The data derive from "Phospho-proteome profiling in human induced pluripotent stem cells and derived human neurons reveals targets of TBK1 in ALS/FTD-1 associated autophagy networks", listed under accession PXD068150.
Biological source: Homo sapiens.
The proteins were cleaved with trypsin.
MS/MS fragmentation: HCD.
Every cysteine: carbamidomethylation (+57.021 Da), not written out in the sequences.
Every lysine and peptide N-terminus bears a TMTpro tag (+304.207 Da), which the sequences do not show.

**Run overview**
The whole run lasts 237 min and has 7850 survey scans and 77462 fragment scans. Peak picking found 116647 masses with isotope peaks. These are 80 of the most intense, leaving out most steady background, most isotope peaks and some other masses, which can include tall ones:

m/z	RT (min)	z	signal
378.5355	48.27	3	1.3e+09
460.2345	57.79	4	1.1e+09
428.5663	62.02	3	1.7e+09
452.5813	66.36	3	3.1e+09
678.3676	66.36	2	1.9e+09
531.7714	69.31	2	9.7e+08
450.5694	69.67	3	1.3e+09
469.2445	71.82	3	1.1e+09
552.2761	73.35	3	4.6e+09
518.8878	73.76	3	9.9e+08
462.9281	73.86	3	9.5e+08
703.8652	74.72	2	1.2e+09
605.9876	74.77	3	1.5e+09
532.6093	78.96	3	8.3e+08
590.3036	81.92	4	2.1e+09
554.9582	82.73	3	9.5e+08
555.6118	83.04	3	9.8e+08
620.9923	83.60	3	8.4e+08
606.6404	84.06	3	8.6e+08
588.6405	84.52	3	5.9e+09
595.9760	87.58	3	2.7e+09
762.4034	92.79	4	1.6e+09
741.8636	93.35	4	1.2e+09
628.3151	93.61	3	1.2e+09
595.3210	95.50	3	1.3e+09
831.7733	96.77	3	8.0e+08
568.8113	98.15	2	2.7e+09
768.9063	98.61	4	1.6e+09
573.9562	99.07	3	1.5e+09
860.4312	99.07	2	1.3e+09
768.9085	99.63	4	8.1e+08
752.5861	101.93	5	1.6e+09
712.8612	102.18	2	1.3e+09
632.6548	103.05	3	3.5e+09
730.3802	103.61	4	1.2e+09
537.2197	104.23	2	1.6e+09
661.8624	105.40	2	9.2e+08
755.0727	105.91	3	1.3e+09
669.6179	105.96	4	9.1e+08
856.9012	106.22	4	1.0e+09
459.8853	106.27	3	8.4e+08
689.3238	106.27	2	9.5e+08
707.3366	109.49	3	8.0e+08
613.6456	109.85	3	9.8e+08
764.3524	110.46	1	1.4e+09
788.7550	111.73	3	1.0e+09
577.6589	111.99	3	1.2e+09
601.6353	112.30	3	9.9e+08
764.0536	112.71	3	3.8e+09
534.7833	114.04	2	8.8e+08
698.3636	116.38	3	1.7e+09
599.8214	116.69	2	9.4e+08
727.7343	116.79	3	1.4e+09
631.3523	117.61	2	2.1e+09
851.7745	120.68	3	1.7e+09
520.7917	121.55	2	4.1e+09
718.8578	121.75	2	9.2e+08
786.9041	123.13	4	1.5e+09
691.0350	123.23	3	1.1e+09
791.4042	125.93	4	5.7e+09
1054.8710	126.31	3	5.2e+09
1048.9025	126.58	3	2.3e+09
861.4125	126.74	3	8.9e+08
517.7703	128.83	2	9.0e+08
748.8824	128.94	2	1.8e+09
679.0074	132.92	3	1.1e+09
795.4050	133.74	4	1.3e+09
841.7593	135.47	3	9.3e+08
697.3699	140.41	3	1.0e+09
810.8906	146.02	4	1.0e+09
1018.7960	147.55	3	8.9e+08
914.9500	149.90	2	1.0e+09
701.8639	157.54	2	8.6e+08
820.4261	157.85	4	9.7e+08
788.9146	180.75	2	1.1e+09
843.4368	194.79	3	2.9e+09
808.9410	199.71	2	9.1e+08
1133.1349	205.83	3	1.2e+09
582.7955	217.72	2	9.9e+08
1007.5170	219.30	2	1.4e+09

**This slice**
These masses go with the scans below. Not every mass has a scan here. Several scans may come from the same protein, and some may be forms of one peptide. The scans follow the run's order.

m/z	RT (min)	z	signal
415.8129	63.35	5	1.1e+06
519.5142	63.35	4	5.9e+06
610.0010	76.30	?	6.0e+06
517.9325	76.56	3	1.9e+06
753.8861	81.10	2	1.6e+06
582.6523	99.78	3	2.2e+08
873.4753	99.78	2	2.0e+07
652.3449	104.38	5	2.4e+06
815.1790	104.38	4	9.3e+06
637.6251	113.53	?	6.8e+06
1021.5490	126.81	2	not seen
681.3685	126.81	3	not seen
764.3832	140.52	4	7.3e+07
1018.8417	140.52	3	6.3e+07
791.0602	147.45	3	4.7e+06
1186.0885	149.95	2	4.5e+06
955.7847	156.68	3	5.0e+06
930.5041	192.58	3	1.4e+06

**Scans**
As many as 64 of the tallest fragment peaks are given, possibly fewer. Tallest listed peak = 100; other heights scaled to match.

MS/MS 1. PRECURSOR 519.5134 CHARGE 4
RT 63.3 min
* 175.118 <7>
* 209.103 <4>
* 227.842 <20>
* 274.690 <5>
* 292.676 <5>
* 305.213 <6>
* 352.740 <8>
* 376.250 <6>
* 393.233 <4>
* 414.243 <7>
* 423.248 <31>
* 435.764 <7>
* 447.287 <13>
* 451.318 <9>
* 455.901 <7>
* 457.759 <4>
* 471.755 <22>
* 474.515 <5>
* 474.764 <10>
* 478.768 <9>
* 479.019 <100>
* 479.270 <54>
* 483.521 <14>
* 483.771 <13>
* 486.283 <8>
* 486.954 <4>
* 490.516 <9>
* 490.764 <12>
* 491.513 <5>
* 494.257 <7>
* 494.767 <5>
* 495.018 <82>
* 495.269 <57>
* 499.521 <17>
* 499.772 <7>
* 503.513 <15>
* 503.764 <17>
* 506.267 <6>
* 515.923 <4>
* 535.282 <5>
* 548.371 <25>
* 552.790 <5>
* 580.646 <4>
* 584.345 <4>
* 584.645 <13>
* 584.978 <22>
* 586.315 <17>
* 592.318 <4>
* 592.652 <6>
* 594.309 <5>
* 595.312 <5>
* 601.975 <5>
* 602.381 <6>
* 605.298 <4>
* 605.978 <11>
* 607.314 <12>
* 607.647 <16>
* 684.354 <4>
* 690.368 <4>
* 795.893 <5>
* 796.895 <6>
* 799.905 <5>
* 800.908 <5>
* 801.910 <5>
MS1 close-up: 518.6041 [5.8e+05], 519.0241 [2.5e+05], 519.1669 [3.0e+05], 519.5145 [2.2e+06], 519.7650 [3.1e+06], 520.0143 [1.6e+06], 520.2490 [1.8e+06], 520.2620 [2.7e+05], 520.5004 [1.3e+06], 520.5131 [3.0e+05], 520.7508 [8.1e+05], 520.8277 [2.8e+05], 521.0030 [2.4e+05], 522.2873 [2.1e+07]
Peptide: AAHSRN(deam)S(ph)M(ox)DRPK
Estimated confidence: 0.45
Lower-ranked matches: none of these (0.55)
Assignments:
  451.318 y1
  548.371 y2
  274.690 y2(2+)
  352.740 y3(2+)
  483.771 y5(2+)
  376.250 b1
  447.287 b2
  584.345 b3
  292.676 b3(2+)
  414.243 b5(2+)
  471.755 b6(2+)
  474.764 y5-18(2+)
  506.267 b7-98(2+)
  495.018 parent-98(4+)
  503.513 parent-64(4+)
  305.213 whole tag
  495.269 parent-98(4+) iso1
  503.764 parent-64(4+) iso1

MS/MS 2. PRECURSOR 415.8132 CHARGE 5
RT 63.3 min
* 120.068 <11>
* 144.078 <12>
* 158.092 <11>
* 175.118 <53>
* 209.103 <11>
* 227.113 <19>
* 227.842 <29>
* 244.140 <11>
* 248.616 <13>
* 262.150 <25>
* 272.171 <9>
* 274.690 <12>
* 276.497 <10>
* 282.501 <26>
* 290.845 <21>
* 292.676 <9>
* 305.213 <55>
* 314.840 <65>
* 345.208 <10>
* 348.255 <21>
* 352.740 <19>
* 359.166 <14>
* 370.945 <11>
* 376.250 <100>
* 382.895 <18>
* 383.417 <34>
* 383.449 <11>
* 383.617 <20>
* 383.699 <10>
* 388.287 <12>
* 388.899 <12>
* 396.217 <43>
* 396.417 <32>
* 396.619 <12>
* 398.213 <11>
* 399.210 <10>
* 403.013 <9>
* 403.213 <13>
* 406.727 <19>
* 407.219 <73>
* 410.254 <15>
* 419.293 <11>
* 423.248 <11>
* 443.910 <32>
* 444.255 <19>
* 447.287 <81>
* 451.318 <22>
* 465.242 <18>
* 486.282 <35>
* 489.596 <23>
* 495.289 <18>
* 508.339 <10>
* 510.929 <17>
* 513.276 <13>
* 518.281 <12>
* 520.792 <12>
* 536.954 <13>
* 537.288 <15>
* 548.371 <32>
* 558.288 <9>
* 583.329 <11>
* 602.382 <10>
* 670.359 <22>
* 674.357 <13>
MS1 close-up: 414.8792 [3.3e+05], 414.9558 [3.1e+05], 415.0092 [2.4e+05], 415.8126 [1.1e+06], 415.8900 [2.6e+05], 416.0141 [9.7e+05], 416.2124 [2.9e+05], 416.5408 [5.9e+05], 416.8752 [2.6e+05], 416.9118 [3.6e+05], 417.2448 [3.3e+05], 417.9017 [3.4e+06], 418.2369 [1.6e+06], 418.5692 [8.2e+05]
Peptide: AAHS(ph)RN(deam)SM(ox)DRPK
Estimated confidence: 0.30
Lower-ranked matches: none of these (0.70)
Assignments:
  451.318 y1
  548.371 y2
  274.690 y2(2+)
  352.740 y3(2+)
  410.254 y4(2+)
  376.250 b1
  447.287 b2
  292.676 b3(2+)
  518.281 y6-18(2+)
  348.255 a1
  419.293 a2
  396.217 parent-98(5+)
  403.013 parent-64(5+)
  359.166 internal-RN(deam)S
  305.213 whole tag
  396.417 parent-98(5+) iso1
  396.619 parent-98(5+) iso2
  403.213 parent-64(5+) iso1

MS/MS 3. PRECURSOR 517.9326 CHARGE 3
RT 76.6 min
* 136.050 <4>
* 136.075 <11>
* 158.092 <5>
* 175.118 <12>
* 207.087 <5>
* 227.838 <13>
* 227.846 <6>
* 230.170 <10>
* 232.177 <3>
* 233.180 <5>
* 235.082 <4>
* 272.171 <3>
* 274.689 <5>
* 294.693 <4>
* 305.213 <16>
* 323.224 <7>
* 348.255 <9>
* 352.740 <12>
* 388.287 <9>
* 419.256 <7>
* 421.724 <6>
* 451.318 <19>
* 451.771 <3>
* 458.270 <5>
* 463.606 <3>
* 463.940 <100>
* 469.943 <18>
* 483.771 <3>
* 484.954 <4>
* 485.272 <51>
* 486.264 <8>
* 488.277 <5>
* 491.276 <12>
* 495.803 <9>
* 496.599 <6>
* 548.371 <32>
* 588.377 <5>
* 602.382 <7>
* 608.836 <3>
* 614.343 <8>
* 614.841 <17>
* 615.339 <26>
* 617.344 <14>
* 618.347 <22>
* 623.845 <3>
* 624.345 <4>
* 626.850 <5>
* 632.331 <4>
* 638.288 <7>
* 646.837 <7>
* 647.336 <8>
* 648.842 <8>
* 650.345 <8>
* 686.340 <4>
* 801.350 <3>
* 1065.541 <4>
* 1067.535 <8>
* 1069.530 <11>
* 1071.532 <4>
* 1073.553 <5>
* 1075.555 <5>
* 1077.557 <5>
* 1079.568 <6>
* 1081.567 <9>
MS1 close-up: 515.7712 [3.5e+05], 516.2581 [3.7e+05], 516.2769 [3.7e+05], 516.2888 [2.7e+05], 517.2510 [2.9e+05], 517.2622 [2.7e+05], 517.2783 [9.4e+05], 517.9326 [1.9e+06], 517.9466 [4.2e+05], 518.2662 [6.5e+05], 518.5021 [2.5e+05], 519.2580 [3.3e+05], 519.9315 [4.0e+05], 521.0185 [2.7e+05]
Peptide: NS(ph)M(ox)DRPK
Estimated confidence: 0.99
Lower-ranked matches: none
Assignments:
  451.318 y1
  548.371 y2
  274.689 y2(2+)
  352.740 y3(2+)
  483.771 y5(2+)
  419.256 b1
  451.771 y5-64(2+)
  1069.530 y6-64
  488.277 b2-98
  485.272 parent-98(3+)
  496.599 parent-64(3+)
  305.213 whole tag

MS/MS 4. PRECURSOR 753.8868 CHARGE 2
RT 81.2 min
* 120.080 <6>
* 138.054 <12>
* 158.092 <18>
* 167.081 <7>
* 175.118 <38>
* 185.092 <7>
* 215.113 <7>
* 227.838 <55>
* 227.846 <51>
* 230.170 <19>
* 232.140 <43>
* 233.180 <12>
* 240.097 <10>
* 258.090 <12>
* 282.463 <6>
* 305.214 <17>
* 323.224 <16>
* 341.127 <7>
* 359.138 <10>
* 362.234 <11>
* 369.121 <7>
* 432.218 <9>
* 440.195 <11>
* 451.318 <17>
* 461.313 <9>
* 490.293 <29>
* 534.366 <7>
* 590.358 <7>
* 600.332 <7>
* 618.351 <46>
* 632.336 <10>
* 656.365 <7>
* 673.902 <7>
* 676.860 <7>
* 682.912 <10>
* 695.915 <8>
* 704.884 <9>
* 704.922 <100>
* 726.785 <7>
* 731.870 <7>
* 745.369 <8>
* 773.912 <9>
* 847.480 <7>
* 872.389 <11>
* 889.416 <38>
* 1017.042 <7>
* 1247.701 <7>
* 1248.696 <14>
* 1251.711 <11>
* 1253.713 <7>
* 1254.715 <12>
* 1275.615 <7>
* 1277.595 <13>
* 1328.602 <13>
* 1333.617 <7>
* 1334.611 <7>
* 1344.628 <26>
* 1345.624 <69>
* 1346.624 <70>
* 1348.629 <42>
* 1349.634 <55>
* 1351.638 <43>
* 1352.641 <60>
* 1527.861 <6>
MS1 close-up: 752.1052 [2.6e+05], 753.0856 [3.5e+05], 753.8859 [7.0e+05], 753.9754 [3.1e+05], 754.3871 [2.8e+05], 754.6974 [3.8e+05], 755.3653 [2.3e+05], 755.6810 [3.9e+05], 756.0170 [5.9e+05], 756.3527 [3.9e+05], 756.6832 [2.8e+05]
Peptide: GQQPCTVAEGR
Estimated confidence: 0.99
Lower-ranked matches: none
Assignments:
  175.118 y1
  232.140 y2
  432.218 y4
  632.336 y6
  889.416 y8
  362.234 b1
  490.293 b2
  618.351 b3
  158.092 y1-17
  215.113 y2-17
  872.389 y8-17
  590.358 a3
  745.369 parent-17(2+)
  341.127 internal-PCT-18
  359.138 internal-PCT
  305.214 whole tag

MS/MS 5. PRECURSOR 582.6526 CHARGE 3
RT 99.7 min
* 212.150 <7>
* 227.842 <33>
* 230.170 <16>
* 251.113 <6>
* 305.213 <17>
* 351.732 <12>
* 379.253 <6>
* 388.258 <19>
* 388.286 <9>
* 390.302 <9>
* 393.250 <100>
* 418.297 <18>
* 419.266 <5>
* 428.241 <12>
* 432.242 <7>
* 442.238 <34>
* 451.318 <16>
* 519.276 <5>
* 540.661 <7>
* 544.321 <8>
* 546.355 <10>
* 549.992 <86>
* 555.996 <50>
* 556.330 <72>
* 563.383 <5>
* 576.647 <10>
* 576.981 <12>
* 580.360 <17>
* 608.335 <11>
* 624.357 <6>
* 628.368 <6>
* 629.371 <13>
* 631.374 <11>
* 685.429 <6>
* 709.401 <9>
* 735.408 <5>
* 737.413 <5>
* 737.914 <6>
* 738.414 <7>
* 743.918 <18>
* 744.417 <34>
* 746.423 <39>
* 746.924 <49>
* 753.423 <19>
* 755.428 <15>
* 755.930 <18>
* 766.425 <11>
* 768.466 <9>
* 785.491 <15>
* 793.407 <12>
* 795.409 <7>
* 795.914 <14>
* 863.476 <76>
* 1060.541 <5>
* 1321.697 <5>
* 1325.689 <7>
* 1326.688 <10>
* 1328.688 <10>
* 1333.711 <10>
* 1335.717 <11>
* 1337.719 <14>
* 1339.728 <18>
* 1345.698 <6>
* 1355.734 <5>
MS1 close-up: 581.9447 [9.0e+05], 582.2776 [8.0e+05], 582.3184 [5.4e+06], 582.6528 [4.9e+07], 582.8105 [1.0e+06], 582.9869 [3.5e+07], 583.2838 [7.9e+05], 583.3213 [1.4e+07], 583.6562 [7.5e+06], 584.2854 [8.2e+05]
Peptide: LQRT(ph)PGEEK
Estimated confidence: 0.99
Lower-ranked matches: none
Assignments:
  451.318 y1
  580.360 y2
  709.401 y3
  766.425 y4
  863.476 y5
  432.242 y5(2+)
  418.297 b1
  546.355 b2
  351.732 b3(2+)
  442.238 b4(2+)
  519.276 b6(2+)
  685.429 b3-17
  785.491 b4-98
  393.250 b4-98(2+)
  390.302 a1
  549.992 parent-98(3+)
  576.647 parent-18(3+)
  576.981 parent-17(3+)
  305.213 whole tag

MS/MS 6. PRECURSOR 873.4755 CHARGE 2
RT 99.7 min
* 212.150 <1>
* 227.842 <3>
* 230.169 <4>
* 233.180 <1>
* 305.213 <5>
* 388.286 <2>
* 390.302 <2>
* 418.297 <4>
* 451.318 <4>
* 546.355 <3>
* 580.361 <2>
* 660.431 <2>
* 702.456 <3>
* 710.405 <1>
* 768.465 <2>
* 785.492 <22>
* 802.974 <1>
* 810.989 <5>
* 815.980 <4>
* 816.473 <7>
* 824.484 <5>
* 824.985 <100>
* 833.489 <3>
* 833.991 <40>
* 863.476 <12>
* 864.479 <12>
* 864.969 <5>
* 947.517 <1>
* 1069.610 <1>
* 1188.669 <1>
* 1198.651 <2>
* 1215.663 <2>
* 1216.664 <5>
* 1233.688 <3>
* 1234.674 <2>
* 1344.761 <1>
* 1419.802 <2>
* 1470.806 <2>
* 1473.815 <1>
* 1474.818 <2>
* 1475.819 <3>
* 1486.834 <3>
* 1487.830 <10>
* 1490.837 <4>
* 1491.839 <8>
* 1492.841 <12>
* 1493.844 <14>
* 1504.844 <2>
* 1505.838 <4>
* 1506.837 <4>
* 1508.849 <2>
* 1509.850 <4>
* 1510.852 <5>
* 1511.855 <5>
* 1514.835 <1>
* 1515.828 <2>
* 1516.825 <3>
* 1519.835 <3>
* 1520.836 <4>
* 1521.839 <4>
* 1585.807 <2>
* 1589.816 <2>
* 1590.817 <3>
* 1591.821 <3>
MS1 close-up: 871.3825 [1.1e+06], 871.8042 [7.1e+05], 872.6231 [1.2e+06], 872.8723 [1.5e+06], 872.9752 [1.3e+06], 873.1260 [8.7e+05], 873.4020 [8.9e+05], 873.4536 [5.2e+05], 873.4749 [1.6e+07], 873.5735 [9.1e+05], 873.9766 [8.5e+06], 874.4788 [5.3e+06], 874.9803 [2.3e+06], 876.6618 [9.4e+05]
The same neutral mass as scan 5, at another charge and at about the same time. The peaks in common include that scan's b1, b2, y1, y2 and y5.
Peptide: LQRT(ph)PGEEK
Estimated confidence: 0.99
Lower-ranked matches: none
Assignments:
  451.318 y1
  580.361 y2
  863.476 y5
  418.297 b1
  546.355 b2
  702.456 b3
  785.492 b4-98
  390.302 a1
  824.484 parent-98(2+)
  305.213 whole tag
  864.479 y5 iso1

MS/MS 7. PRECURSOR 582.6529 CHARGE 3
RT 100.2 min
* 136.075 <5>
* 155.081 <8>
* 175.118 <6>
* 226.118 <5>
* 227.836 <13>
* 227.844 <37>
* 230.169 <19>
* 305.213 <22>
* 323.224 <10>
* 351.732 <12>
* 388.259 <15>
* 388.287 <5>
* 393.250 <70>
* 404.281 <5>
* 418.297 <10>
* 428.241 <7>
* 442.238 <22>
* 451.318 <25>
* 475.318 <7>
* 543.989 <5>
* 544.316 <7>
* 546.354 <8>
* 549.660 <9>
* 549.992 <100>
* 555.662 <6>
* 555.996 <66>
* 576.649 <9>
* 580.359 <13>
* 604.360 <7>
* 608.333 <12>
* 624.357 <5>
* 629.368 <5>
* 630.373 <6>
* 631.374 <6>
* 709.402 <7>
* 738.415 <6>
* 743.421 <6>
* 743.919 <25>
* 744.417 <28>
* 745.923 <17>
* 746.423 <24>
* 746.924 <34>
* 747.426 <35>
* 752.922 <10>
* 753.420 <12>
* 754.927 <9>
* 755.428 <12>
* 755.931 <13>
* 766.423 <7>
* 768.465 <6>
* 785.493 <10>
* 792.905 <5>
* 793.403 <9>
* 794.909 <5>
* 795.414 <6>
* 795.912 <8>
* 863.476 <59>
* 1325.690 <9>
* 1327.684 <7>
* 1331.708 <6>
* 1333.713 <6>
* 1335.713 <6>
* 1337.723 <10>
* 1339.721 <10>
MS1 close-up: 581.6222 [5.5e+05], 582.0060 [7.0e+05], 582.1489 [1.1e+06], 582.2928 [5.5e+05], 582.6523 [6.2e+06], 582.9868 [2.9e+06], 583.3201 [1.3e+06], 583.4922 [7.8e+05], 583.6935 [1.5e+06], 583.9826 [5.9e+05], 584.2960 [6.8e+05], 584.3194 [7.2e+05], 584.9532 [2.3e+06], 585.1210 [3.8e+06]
The same neutral mass as scan 6, in a different charge state and at about the same time. The peaks in common include scan 6's b1, b2, y1, y2 and y5.
Peptide: LQRT(ph)PGEEK
Estimated confidence: 0.99
Lower-ranked matches: none
Assignments:
  451.318 y1
  580.359 y2
  709.402 y3
  766.423 y4
  863.476 y5
  418.297 b1
  546.354 b2
  351.732 b3(2+)
  442.238 b4(2+)
  785.493 b4-98
  393.250 b4-98(2+)
  549.992 parent-98(3+)
  576.649 parent-18(3+)
  305.213 whole tag

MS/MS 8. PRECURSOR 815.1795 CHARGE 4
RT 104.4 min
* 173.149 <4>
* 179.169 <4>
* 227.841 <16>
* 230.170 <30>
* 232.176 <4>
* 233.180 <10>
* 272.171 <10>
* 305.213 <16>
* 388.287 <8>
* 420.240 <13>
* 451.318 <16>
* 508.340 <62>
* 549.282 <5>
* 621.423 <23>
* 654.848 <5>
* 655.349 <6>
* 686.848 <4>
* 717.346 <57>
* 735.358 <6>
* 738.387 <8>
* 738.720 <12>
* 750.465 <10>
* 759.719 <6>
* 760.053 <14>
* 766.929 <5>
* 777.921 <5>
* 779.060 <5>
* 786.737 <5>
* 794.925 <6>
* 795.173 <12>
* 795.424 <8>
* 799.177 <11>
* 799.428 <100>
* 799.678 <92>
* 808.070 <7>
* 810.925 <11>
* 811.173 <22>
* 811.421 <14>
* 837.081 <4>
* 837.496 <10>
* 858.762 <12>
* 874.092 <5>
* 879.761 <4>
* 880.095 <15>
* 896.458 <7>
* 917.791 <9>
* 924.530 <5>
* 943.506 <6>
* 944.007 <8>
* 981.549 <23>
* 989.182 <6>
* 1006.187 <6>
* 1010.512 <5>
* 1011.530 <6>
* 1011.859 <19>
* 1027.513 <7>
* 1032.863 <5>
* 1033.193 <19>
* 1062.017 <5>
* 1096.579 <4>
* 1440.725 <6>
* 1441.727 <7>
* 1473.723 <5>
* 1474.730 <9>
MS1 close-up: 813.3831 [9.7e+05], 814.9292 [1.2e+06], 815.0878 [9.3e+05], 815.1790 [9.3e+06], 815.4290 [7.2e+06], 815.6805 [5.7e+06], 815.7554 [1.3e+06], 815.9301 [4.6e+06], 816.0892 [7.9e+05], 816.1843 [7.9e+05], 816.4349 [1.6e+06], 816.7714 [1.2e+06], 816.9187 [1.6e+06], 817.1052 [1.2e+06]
Peptide: DEKEM(ox)DKENNDGSSEIGK
Estimated confidence: 0.99
Lower-ranked matches: none
Assignments:
  451.318 y1
  508.340 y2
  621.423 y3
  750.465 y4
  837.496 y5
  924.530 y6
  981.549 y7
  1096.579 y8
  943.506 y12(2+)
  420.240 b1
  549.282 b2
  686.848 b6(2+)
  759.719 b11(3+)
  879.761 b15(3+)
  799.177 parent-64(4+)
  810.925 parent-17(4+)
  305.213 whole tag
  760.053 b11(3+) iso1
  811.173 parent-17(4+) iso1
  811.421 parent-17(4+) iso2
  944.007 y12(2+) iso1

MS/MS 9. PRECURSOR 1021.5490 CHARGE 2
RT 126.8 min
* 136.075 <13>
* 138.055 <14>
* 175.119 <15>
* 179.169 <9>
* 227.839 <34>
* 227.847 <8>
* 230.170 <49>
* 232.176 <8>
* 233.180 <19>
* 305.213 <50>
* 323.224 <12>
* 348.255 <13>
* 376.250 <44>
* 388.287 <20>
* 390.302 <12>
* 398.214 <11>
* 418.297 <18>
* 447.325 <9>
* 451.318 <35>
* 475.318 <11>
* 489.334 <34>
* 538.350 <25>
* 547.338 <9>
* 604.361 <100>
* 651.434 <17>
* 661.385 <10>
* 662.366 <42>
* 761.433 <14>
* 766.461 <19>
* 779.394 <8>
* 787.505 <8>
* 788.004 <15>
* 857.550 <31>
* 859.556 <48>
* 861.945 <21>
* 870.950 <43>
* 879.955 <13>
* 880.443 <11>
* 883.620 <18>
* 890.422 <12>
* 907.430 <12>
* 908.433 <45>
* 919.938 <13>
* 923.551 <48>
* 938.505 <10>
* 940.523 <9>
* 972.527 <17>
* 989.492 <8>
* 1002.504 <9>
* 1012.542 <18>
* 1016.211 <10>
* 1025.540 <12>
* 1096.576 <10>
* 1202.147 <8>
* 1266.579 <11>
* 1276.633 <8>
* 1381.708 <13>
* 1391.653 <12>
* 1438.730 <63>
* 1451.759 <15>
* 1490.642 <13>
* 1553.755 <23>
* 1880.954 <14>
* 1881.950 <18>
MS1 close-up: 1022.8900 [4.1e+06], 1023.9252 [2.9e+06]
Peptide: AIN(deam)GPTSASGDDISK
Estimated confidence: 0.99
Lower-ranked matches: none
Assignments:
  451.318 y1
  538.350 y2
  651.434 y3
  766.461 y4
  938.505 y6
  1025.540 y7
  1096.576 y8
  1381.708 y11
  1438.730 y12
  1553.755 y13
  376.250 b1
  489.334 b2
  604.361 b3
  661.385 b4
  1276.633 b11
  1391.653 b12
  348.255 a1
  1012.542 parent-18(2+)
  305.213 whole tag

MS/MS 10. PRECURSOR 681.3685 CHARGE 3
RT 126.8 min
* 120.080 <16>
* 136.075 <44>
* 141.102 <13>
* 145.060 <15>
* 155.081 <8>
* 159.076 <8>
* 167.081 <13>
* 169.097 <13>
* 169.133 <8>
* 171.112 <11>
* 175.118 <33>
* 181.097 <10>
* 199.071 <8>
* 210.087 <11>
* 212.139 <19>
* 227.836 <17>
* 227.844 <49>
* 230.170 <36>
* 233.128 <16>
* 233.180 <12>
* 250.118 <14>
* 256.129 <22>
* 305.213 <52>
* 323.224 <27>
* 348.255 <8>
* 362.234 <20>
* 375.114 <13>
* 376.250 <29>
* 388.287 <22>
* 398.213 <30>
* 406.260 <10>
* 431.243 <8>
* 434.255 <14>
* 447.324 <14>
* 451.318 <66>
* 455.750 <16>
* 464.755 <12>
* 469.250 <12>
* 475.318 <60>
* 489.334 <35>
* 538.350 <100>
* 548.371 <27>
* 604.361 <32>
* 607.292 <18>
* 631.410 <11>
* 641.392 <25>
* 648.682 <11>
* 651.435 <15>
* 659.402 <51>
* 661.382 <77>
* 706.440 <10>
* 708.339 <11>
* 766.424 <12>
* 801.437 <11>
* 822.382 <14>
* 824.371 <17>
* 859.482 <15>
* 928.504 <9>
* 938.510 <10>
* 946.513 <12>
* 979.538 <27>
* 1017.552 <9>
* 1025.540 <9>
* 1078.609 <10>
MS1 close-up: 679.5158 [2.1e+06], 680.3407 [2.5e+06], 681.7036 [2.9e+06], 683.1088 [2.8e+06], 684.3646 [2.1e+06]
The same neutral mass as scan 9, at another charge and at about the same time. Shared peaks include that scan's b2, b3, b4, y1, y2, y3, y6 and y7.
Peptide: AIN(deam)GPTSASGDDISK
Estimated confidence: 0.99
Lower-ranked matches: none
Assignments:
  451.318 y1
  538.350 y2
  651.435 y3
  938.510 y6
  1025.540 y7
  376.250 b1
  489.334 b2
  604.361 b3
  661.382 b4
  859.482 b6
  946.513 b7
  1017.552 b8
  928.504 b7-18
  348.255 a1
  256.129 internal-GPT
  375.114 internal-SGDD
  305.213 whole tag

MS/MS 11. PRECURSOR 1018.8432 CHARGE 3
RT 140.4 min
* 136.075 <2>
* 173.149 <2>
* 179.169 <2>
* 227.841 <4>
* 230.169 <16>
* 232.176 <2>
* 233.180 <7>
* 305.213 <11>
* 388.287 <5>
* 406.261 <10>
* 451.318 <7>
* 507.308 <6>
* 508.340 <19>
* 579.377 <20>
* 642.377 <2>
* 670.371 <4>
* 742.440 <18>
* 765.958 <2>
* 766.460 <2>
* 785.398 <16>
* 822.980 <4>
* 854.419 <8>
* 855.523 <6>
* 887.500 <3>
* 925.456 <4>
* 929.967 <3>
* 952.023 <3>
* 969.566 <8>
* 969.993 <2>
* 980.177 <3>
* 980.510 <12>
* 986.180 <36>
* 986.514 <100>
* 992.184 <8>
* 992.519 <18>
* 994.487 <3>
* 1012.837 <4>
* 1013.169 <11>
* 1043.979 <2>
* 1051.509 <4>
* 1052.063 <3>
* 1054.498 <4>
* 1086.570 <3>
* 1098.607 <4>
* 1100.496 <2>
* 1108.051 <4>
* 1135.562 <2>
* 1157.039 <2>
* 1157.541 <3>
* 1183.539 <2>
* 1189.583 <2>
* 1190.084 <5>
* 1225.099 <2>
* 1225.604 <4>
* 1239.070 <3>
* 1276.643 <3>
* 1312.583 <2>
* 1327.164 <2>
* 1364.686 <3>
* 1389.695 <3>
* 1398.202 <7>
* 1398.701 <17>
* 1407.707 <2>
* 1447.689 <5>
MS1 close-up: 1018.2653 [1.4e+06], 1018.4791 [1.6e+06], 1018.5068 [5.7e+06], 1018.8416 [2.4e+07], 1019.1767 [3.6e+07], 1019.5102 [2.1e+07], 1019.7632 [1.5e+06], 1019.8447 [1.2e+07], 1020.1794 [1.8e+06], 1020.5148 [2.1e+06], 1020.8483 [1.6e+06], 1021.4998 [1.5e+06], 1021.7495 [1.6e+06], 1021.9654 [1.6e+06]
Peptide: TTYDS(ph)AEEENKENLYAGK
Estimated confidence: 0.99
Lower-ranked matches: none
Assignments:
  451.318 y1
  508.340 y2
  579.377 y3
  742.440 y4
  855.523 y5
  969.566 y6
  1098.607 y7
  765.958 y8(2+)
  822.980 y9(2+)
  887.500 y10(2+)
  952.023 y11(2+)
  1052.063 y13(2+)
  1135.562 y14(2+)
  406.261 b1
  507.308 b2
  670.371 b3
  785.398 b4
  1100.496 b13(2+)
  1157.039 b14(2+)
  1086.570 y14-98(2+)
  854.419 b5-98
  925.456 b6-98
  1054.498 b7-98
  1183.539 b8-98
  1312.583 b9-98
  929.967 b11-98(2+)
  994.487 b12-98(2+)
  1051.509 b13-98(2+)
  1108.051 b14-98(2+)
  1189.583 b15-98(2+)
  1225.099 b16-98(2+)
  642.377 a3
  986.180 parent-98(3+)
  1012.837 parent-18(3+)
  1013.169 parent-17(3+)
  136.075 Y immonium
  305.213 whole tag
  766.460 y8(2+) iso1
  986.514 parent-98(3+) iso1
  1157.541 b14(2+) iso1
  1190.084 b15-98(2+) iso1
  1225.604 b16-98(2+) iso1

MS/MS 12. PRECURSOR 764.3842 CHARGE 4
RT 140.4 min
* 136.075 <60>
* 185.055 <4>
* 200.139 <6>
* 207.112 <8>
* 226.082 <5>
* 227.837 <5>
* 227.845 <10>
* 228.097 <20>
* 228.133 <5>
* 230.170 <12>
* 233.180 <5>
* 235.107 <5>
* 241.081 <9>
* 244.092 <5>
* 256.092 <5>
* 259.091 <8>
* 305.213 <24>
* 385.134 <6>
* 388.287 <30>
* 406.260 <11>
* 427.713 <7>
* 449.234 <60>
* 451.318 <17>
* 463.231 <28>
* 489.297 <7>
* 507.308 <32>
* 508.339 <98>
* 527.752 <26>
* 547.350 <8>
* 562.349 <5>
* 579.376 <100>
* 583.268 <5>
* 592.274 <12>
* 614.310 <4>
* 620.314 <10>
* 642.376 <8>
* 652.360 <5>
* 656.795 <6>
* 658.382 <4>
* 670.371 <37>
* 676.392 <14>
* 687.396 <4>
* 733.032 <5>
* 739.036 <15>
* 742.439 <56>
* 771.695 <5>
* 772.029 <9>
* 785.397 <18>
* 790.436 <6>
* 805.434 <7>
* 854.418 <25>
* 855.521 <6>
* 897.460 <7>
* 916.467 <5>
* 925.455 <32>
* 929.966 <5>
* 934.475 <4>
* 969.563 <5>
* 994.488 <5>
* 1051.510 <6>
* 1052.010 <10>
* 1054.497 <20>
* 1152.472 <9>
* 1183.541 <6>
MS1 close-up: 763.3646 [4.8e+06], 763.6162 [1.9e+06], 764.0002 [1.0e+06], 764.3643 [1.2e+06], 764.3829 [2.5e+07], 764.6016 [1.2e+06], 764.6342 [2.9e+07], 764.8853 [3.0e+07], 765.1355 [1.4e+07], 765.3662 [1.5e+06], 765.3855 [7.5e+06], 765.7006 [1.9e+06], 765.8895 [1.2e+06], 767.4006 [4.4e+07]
The same neutral mass as scan 11, at another charge and at about the same time. The peaks in common include that scan's b3, b4, y1, y2, y3, y4, y5 and y6.
Peptide: TTYDS(ph)AEEENKENLYAGK
Estimated confidence: 0.99
Lower-ranked matches: none
Assignments:
  451.318 y1
  508.339 y2
  579.376 y3
  742.439 y4
  855.521 y5
  969.563 y6
  406.260 b1
  507.308 b2
  670.371 b3
  785.397 b4
  1152.472 b7
  562.349 y3-17
  489.297 b2-18
  652.360 b3-18
  854.418 b5-98
  925.455 b6-98
  1054.497 b7-98
  1183.541 b8-98
  929.966 b11-98(2+)
  994.488 b12-98(2+)
  1051.510 b13-98(2+)
  642.376 a3
  200.139 internal-NL-28
  207.112 internal-YA-28
  226.082 internal-EN-18
  228.133 internal-NL
  235.107 internal-YA
  241.081 internal-EE-18
  244.092 internal-EN
  259.091 internal-EE
  547.350 internal-NK
  658.382 internal-ENK-18
  676.392 internal-ENK
  790.436 internal-NKEN
  805.434 internal-EENK
  136.075 Y immonium
  305.213 whole tag
  1052.010 b13-98(2+) iso1

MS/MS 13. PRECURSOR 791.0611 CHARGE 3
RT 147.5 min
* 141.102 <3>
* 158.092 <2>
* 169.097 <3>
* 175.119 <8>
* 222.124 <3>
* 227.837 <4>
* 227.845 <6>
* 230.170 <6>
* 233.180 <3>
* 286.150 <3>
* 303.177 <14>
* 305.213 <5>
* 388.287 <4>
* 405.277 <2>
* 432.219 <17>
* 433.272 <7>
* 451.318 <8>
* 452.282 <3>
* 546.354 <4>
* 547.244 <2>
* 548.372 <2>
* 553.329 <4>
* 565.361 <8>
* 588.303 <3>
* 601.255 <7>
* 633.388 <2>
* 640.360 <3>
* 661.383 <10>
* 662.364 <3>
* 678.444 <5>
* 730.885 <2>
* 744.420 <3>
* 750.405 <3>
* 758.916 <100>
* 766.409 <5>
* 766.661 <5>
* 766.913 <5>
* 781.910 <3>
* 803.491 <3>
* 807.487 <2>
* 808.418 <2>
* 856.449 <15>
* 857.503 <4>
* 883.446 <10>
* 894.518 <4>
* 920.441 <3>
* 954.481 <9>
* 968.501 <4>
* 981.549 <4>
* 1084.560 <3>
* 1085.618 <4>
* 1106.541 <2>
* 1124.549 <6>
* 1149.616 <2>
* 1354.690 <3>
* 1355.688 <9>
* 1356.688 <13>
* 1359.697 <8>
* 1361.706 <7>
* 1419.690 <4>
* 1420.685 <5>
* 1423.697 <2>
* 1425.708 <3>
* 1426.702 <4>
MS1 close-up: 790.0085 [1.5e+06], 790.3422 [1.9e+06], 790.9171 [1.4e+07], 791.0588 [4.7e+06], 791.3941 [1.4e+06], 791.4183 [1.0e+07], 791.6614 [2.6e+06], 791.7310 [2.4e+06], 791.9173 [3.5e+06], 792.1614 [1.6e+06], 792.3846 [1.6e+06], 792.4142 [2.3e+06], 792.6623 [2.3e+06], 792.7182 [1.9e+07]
Peptide: FTSQDAST(ph)PASSELNK
Estimated confidence: 0.70
Lower-ranked matches: FTSQDAS(ph)TPASSELNK (0.25)
Same sequence; the site is what is uncertain.
Assignments under the best match:
  451.318 y1
  565.361 y2
  678.444 y3
  807.487 y4
  894.518 y5
  981.549 y6
  452.282 b1
  553.329 b2
  640.360 b3
  883.446 b5
  954.481 b6
  750.405 b4-18
  1124.549 b8-98
  305.213 whole tag
Another precursor seems to contribute: QLDM(ox)ILDEQR, charge 2, m/z 790.92; its peaks: y1 175.119, y2 303.177, y3 432.219, b2 546.354, y4 547.244, b3 661.383, b4 808.418, y7 920.441, b7 1149.616

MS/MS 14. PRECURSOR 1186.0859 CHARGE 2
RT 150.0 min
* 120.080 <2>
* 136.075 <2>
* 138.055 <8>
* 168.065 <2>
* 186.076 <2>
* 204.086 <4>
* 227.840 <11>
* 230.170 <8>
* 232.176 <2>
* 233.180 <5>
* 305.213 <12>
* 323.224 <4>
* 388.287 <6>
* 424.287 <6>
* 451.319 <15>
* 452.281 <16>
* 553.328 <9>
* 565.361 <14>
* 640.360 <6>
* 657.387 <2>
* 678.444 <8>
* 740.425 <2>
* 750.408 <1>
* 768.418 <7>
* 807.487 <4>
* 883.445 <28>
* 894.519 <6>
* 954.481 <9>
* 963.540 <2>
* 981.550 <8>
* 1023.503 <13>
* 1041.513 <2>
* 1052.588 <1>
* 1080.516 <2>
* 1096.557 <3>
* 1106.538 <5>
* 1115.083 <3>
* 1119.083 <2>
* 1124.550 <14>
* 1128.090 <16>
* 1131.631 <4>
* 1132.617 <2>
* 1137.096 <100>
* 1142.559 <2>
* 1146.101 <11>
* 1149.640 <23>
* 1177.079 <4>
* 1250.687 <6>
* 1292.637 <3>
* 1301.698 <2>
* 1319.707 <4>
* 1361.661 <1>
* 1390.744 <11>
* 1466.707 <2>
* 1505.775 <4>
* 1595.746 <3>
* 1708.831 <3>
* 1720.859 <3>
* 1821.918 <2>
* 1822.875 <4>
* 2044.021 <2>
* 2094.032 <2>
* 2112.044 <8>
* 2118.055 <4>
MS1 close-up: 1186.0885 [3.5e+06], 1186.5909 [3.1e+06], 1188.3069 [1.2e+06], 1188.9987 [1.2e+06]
Peptide: FTSQDAS(ph)TPASSELNK
Estimated confidence: 0.60
Lower-ranked matches: FTSQDAST(ph)PASSELNK (0.40)
Same sequence; the site is what is uncertain.
Assignments under the best match:
  451.319 y1
  565.361 y2
  678.444 y3
  807.487 y4
  894.519 y5
  981.550 y6
  1052.588 y7
  1149.640 y8
  1250.687 y9
  452.281 b1
  553.328 b2
  640.360 b3
  768.418 b4
  883.445 b5
  954.481 b6
  963.540 y6-18
  1131.631 y8-18
  1132.617 y8-17
  1319.707 y10-98
  1390.744 y11-98
  1505.775 y12-98
  1720.859 y14-98
  1821.918 y15-98
  750.408 b4-18
  1023.503 b7-98
  1124.550 b8-98
  1292.637 b10-98
  1466.707 b12-98
  1595.746 b13-98
  1708.831 b14-98
  1822.875 b15-98
  424.287 a1
  740.425 a4
  1137.096 parent-98(2+)
  1177.079 parent-18(2+)
  120.080 F immonium
  305.213 whole tag

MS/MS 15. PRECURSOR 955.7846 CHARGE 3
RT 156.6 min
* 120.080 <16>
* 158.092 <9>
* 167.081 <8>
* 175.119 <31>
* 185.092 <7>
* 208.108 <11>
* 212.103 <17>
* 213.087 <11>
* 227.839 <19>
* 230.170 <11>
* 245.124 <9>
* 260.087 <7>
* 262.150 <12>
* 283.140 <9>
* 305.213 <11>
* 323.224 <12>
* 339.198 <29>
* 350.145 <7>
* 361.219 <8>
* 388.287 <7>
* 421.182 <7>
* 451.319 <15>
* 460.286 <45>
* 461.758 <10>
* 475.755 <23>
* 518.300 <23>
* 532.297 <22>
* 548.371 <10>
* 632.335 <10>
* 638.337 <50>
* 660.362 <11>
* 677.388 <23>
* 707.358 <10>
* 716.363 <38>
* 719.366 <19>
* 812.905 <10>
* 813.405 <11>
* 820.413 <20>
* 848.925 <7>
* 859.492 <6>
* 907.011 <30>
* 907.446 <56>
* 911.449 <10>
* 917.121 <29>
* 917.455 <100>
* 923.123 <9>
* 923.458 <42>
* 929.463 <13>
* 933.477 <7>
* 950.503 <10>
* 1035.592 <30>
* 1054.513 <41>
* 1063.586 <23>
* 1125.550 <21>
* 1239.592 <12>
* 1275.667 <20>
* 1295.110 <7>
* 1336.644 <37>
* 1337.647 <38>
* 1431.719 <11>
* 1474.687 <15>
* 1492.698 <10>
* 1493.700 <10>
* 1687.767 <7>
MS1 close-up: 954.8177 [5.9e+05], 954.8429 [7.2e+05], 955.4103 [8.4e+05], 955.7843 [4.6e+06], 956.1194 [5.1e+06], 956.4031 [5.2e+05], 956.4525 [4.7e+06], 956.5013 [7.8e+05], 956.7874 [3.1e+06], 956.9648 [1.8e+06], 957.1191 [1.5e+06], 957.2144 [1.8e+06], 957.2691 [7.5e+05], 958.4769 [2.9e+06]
Peptide: RTDICLPDSS(ph)PNAFSTSGDVVSR
Estimated confidence: 0.85
Lower-ranked matches: RTDICLPDS(ph)SPNAFSTSGDVVSR (0.10)
Same sequence; the site is what is uncertain.
Assignments under the best match:
  175.119 y1
  262.150 y2
  361.219 y3
  460.286 y4
  632.335 y6
  719.366 y7
  820.413 y8
  907.446 y9
  1054.513 y10
  1125.550 y11
  1239.592 y12
  1336.644 y13
  677.388 b3
  339.198 b3(2+)
  950.503 b5
  475.755 b5(2+)
  1063.586 b6
  532.297 b6(2+)
  1275.667 b8
  638.337 b8(2+)
  158.092 y1-17
  245.124 y2-17
  1492.698 y15-98
  660.362 b3-17
  933.477 b5-17
  1431.719 b10-98
  716.363 b10-98(2+)
  1035.592 a6
  923.123 parent-98(3+)
  185.092 internal-PD-28
  212.103 internal-PN
  213.087 internal-PD
  260.087 internal-SGD
  283.140 internal-PNA
  120.080 F immonium
  305.213 whole tag
  1337.647 y13 iso1
  1493.700 y15-98 iso1

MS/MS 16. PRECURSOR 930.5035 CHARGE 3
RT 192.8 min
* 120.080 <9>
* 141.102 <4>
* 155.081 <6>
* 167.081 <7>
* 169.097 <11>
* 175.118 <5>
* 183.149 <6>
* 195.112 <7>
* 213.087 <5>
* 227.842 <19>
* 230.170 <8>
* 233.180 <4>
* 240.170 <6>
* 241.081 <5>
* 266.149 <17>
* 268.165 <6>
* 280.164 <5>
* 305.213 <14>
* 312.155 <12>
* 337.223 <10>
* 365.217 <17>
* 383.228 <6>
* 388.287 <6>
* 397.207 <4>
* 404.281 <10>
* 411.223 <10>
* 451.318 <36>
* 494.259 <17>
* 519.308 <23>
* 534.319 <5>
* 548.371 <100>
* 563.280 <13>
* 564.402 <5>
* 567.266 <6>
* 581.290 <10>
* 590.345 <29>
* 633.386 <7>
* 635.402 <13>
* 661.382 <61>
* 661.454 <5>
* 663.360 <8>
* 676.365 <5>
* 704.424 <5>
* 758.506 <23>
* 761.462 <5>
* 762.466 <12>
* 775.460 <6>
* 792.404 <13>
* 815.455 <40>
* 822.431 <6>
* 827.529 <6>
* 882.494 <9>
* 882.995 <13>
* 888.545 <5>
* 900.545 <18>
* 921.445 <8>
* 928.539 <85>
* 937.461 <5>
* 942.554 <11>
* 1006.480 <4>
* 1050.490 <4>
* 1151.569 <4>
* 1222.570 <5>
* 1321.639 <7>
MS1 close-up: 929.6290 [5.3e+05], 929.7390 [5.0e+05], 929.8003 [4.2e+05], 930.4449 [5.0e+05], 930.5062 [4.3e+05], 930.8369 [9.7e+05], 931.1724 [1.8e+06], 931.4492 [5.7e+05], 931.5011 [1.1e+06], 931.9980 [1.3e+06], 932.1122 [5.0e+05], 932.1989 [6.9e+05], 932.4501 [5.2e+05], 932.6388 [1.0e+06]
Peptide: VDAAPGIPPAVESIQDS(ph)PLPK
Estimated confidence: 0.99
Lower-ranked matches: none
Assignments:
  451.318 y1
  548.371 y2
  661.454 y3
  758.506 y4
  404.281 b1
  519.308 b2
  590.345 b3
  661.382 b4
  815.455 b6
  928.539 b7
  827.529 y5-98
  942.554 y6-98
  1151.569 y7-17
  882.494 y14-98(2+)
  633.386 a4
  900.545 a7
  141.102 internal-AP-28
  155.081 internal-PG
  169.097 internal-AP
  195.112 internal-PP
  266.149 internal-PPA
  268.165 internal-PGI
  365.217 internal-PGIP
  397.207 internal-PAVE
  494.259 internal-PPAVE
  581.290 internal-PPAVES
  305.213 whole tag
  882.995 y14-98(2+) iso1

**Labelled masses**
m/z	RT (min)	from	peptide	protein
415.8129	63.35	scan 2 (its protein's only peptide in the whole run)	AAHS(ph)RN(deam)SM(ox)DRPK (only a guess)	MAP7, if the peptide is right (rests on one peptide)
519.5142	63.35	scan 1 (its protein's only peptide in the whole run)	AAHSRN(deam)S(ph)M(ox)DRPK (only a guess)	MAP7, if the peptide is right (rests on one peptide)
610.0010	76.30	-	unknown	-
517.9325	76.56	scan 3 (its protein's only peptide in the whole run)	NS(ph)M(ox)DRPK	MAP7 (rests on one peptide)
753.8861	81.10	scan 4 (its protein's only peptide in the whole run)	GQQPCTVAEGR	SCARF2 (rests on one peptide)
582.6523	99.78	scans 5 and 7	LQRT(ph)PGEEK	FXR1
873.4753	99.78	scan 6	LQRT(ph)PGEEK	FXR1
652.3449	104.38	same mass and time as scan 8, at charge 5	DEKEM(ox)DKENNDGSSEIGK	CLSPN
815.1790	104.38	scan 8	DEKEM(ox)DKENNDGSSEIGK	CLSPN
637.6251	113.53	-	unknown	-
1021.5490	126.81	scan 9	AIN(deam)GPTSASGDDISK	FXR1
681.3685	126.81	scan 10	AIN(deam)GPTSASGDDISK	FXR1
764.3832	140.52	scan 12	TTYDS(ph)AEEENKENLYAGK	CLSPN
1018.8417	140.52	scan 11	TTYDS(ph)AEEENKENLYAGK	CLSPN
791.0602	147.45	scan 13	FTSQDAST(ph)PASSELNK (site uncertain)	CLSPN
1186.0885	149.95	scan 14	FTSQDAS(ph)TPASSELNK (site uncertain)	CLSPN
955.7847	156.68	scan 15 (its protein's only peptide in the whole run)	RTDICLPDSS(ph)PNAFSTSGDVVSR (site uncertain)	SAV1 (rests on one peptide)
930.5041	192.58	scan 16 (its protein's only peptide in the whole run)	VDAAPGIPPAVESIQDS(ph)PLPK	TBCC (rests on one peptide)

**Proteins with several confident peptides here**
- Scans 5, 6, 7, 9 and 10: 2 peptides of RNA-binding protein FXR1 (FXR1, P51114). These scans cover residues 579-602 of its 621 residues.
- Scans 8, 11, 12, 13 and 14: 3 peptides of Claspin (CLSPN, Q9HAW4). These scans cover residues 79-96, 691-708 and 948-963 of its 1339 residues.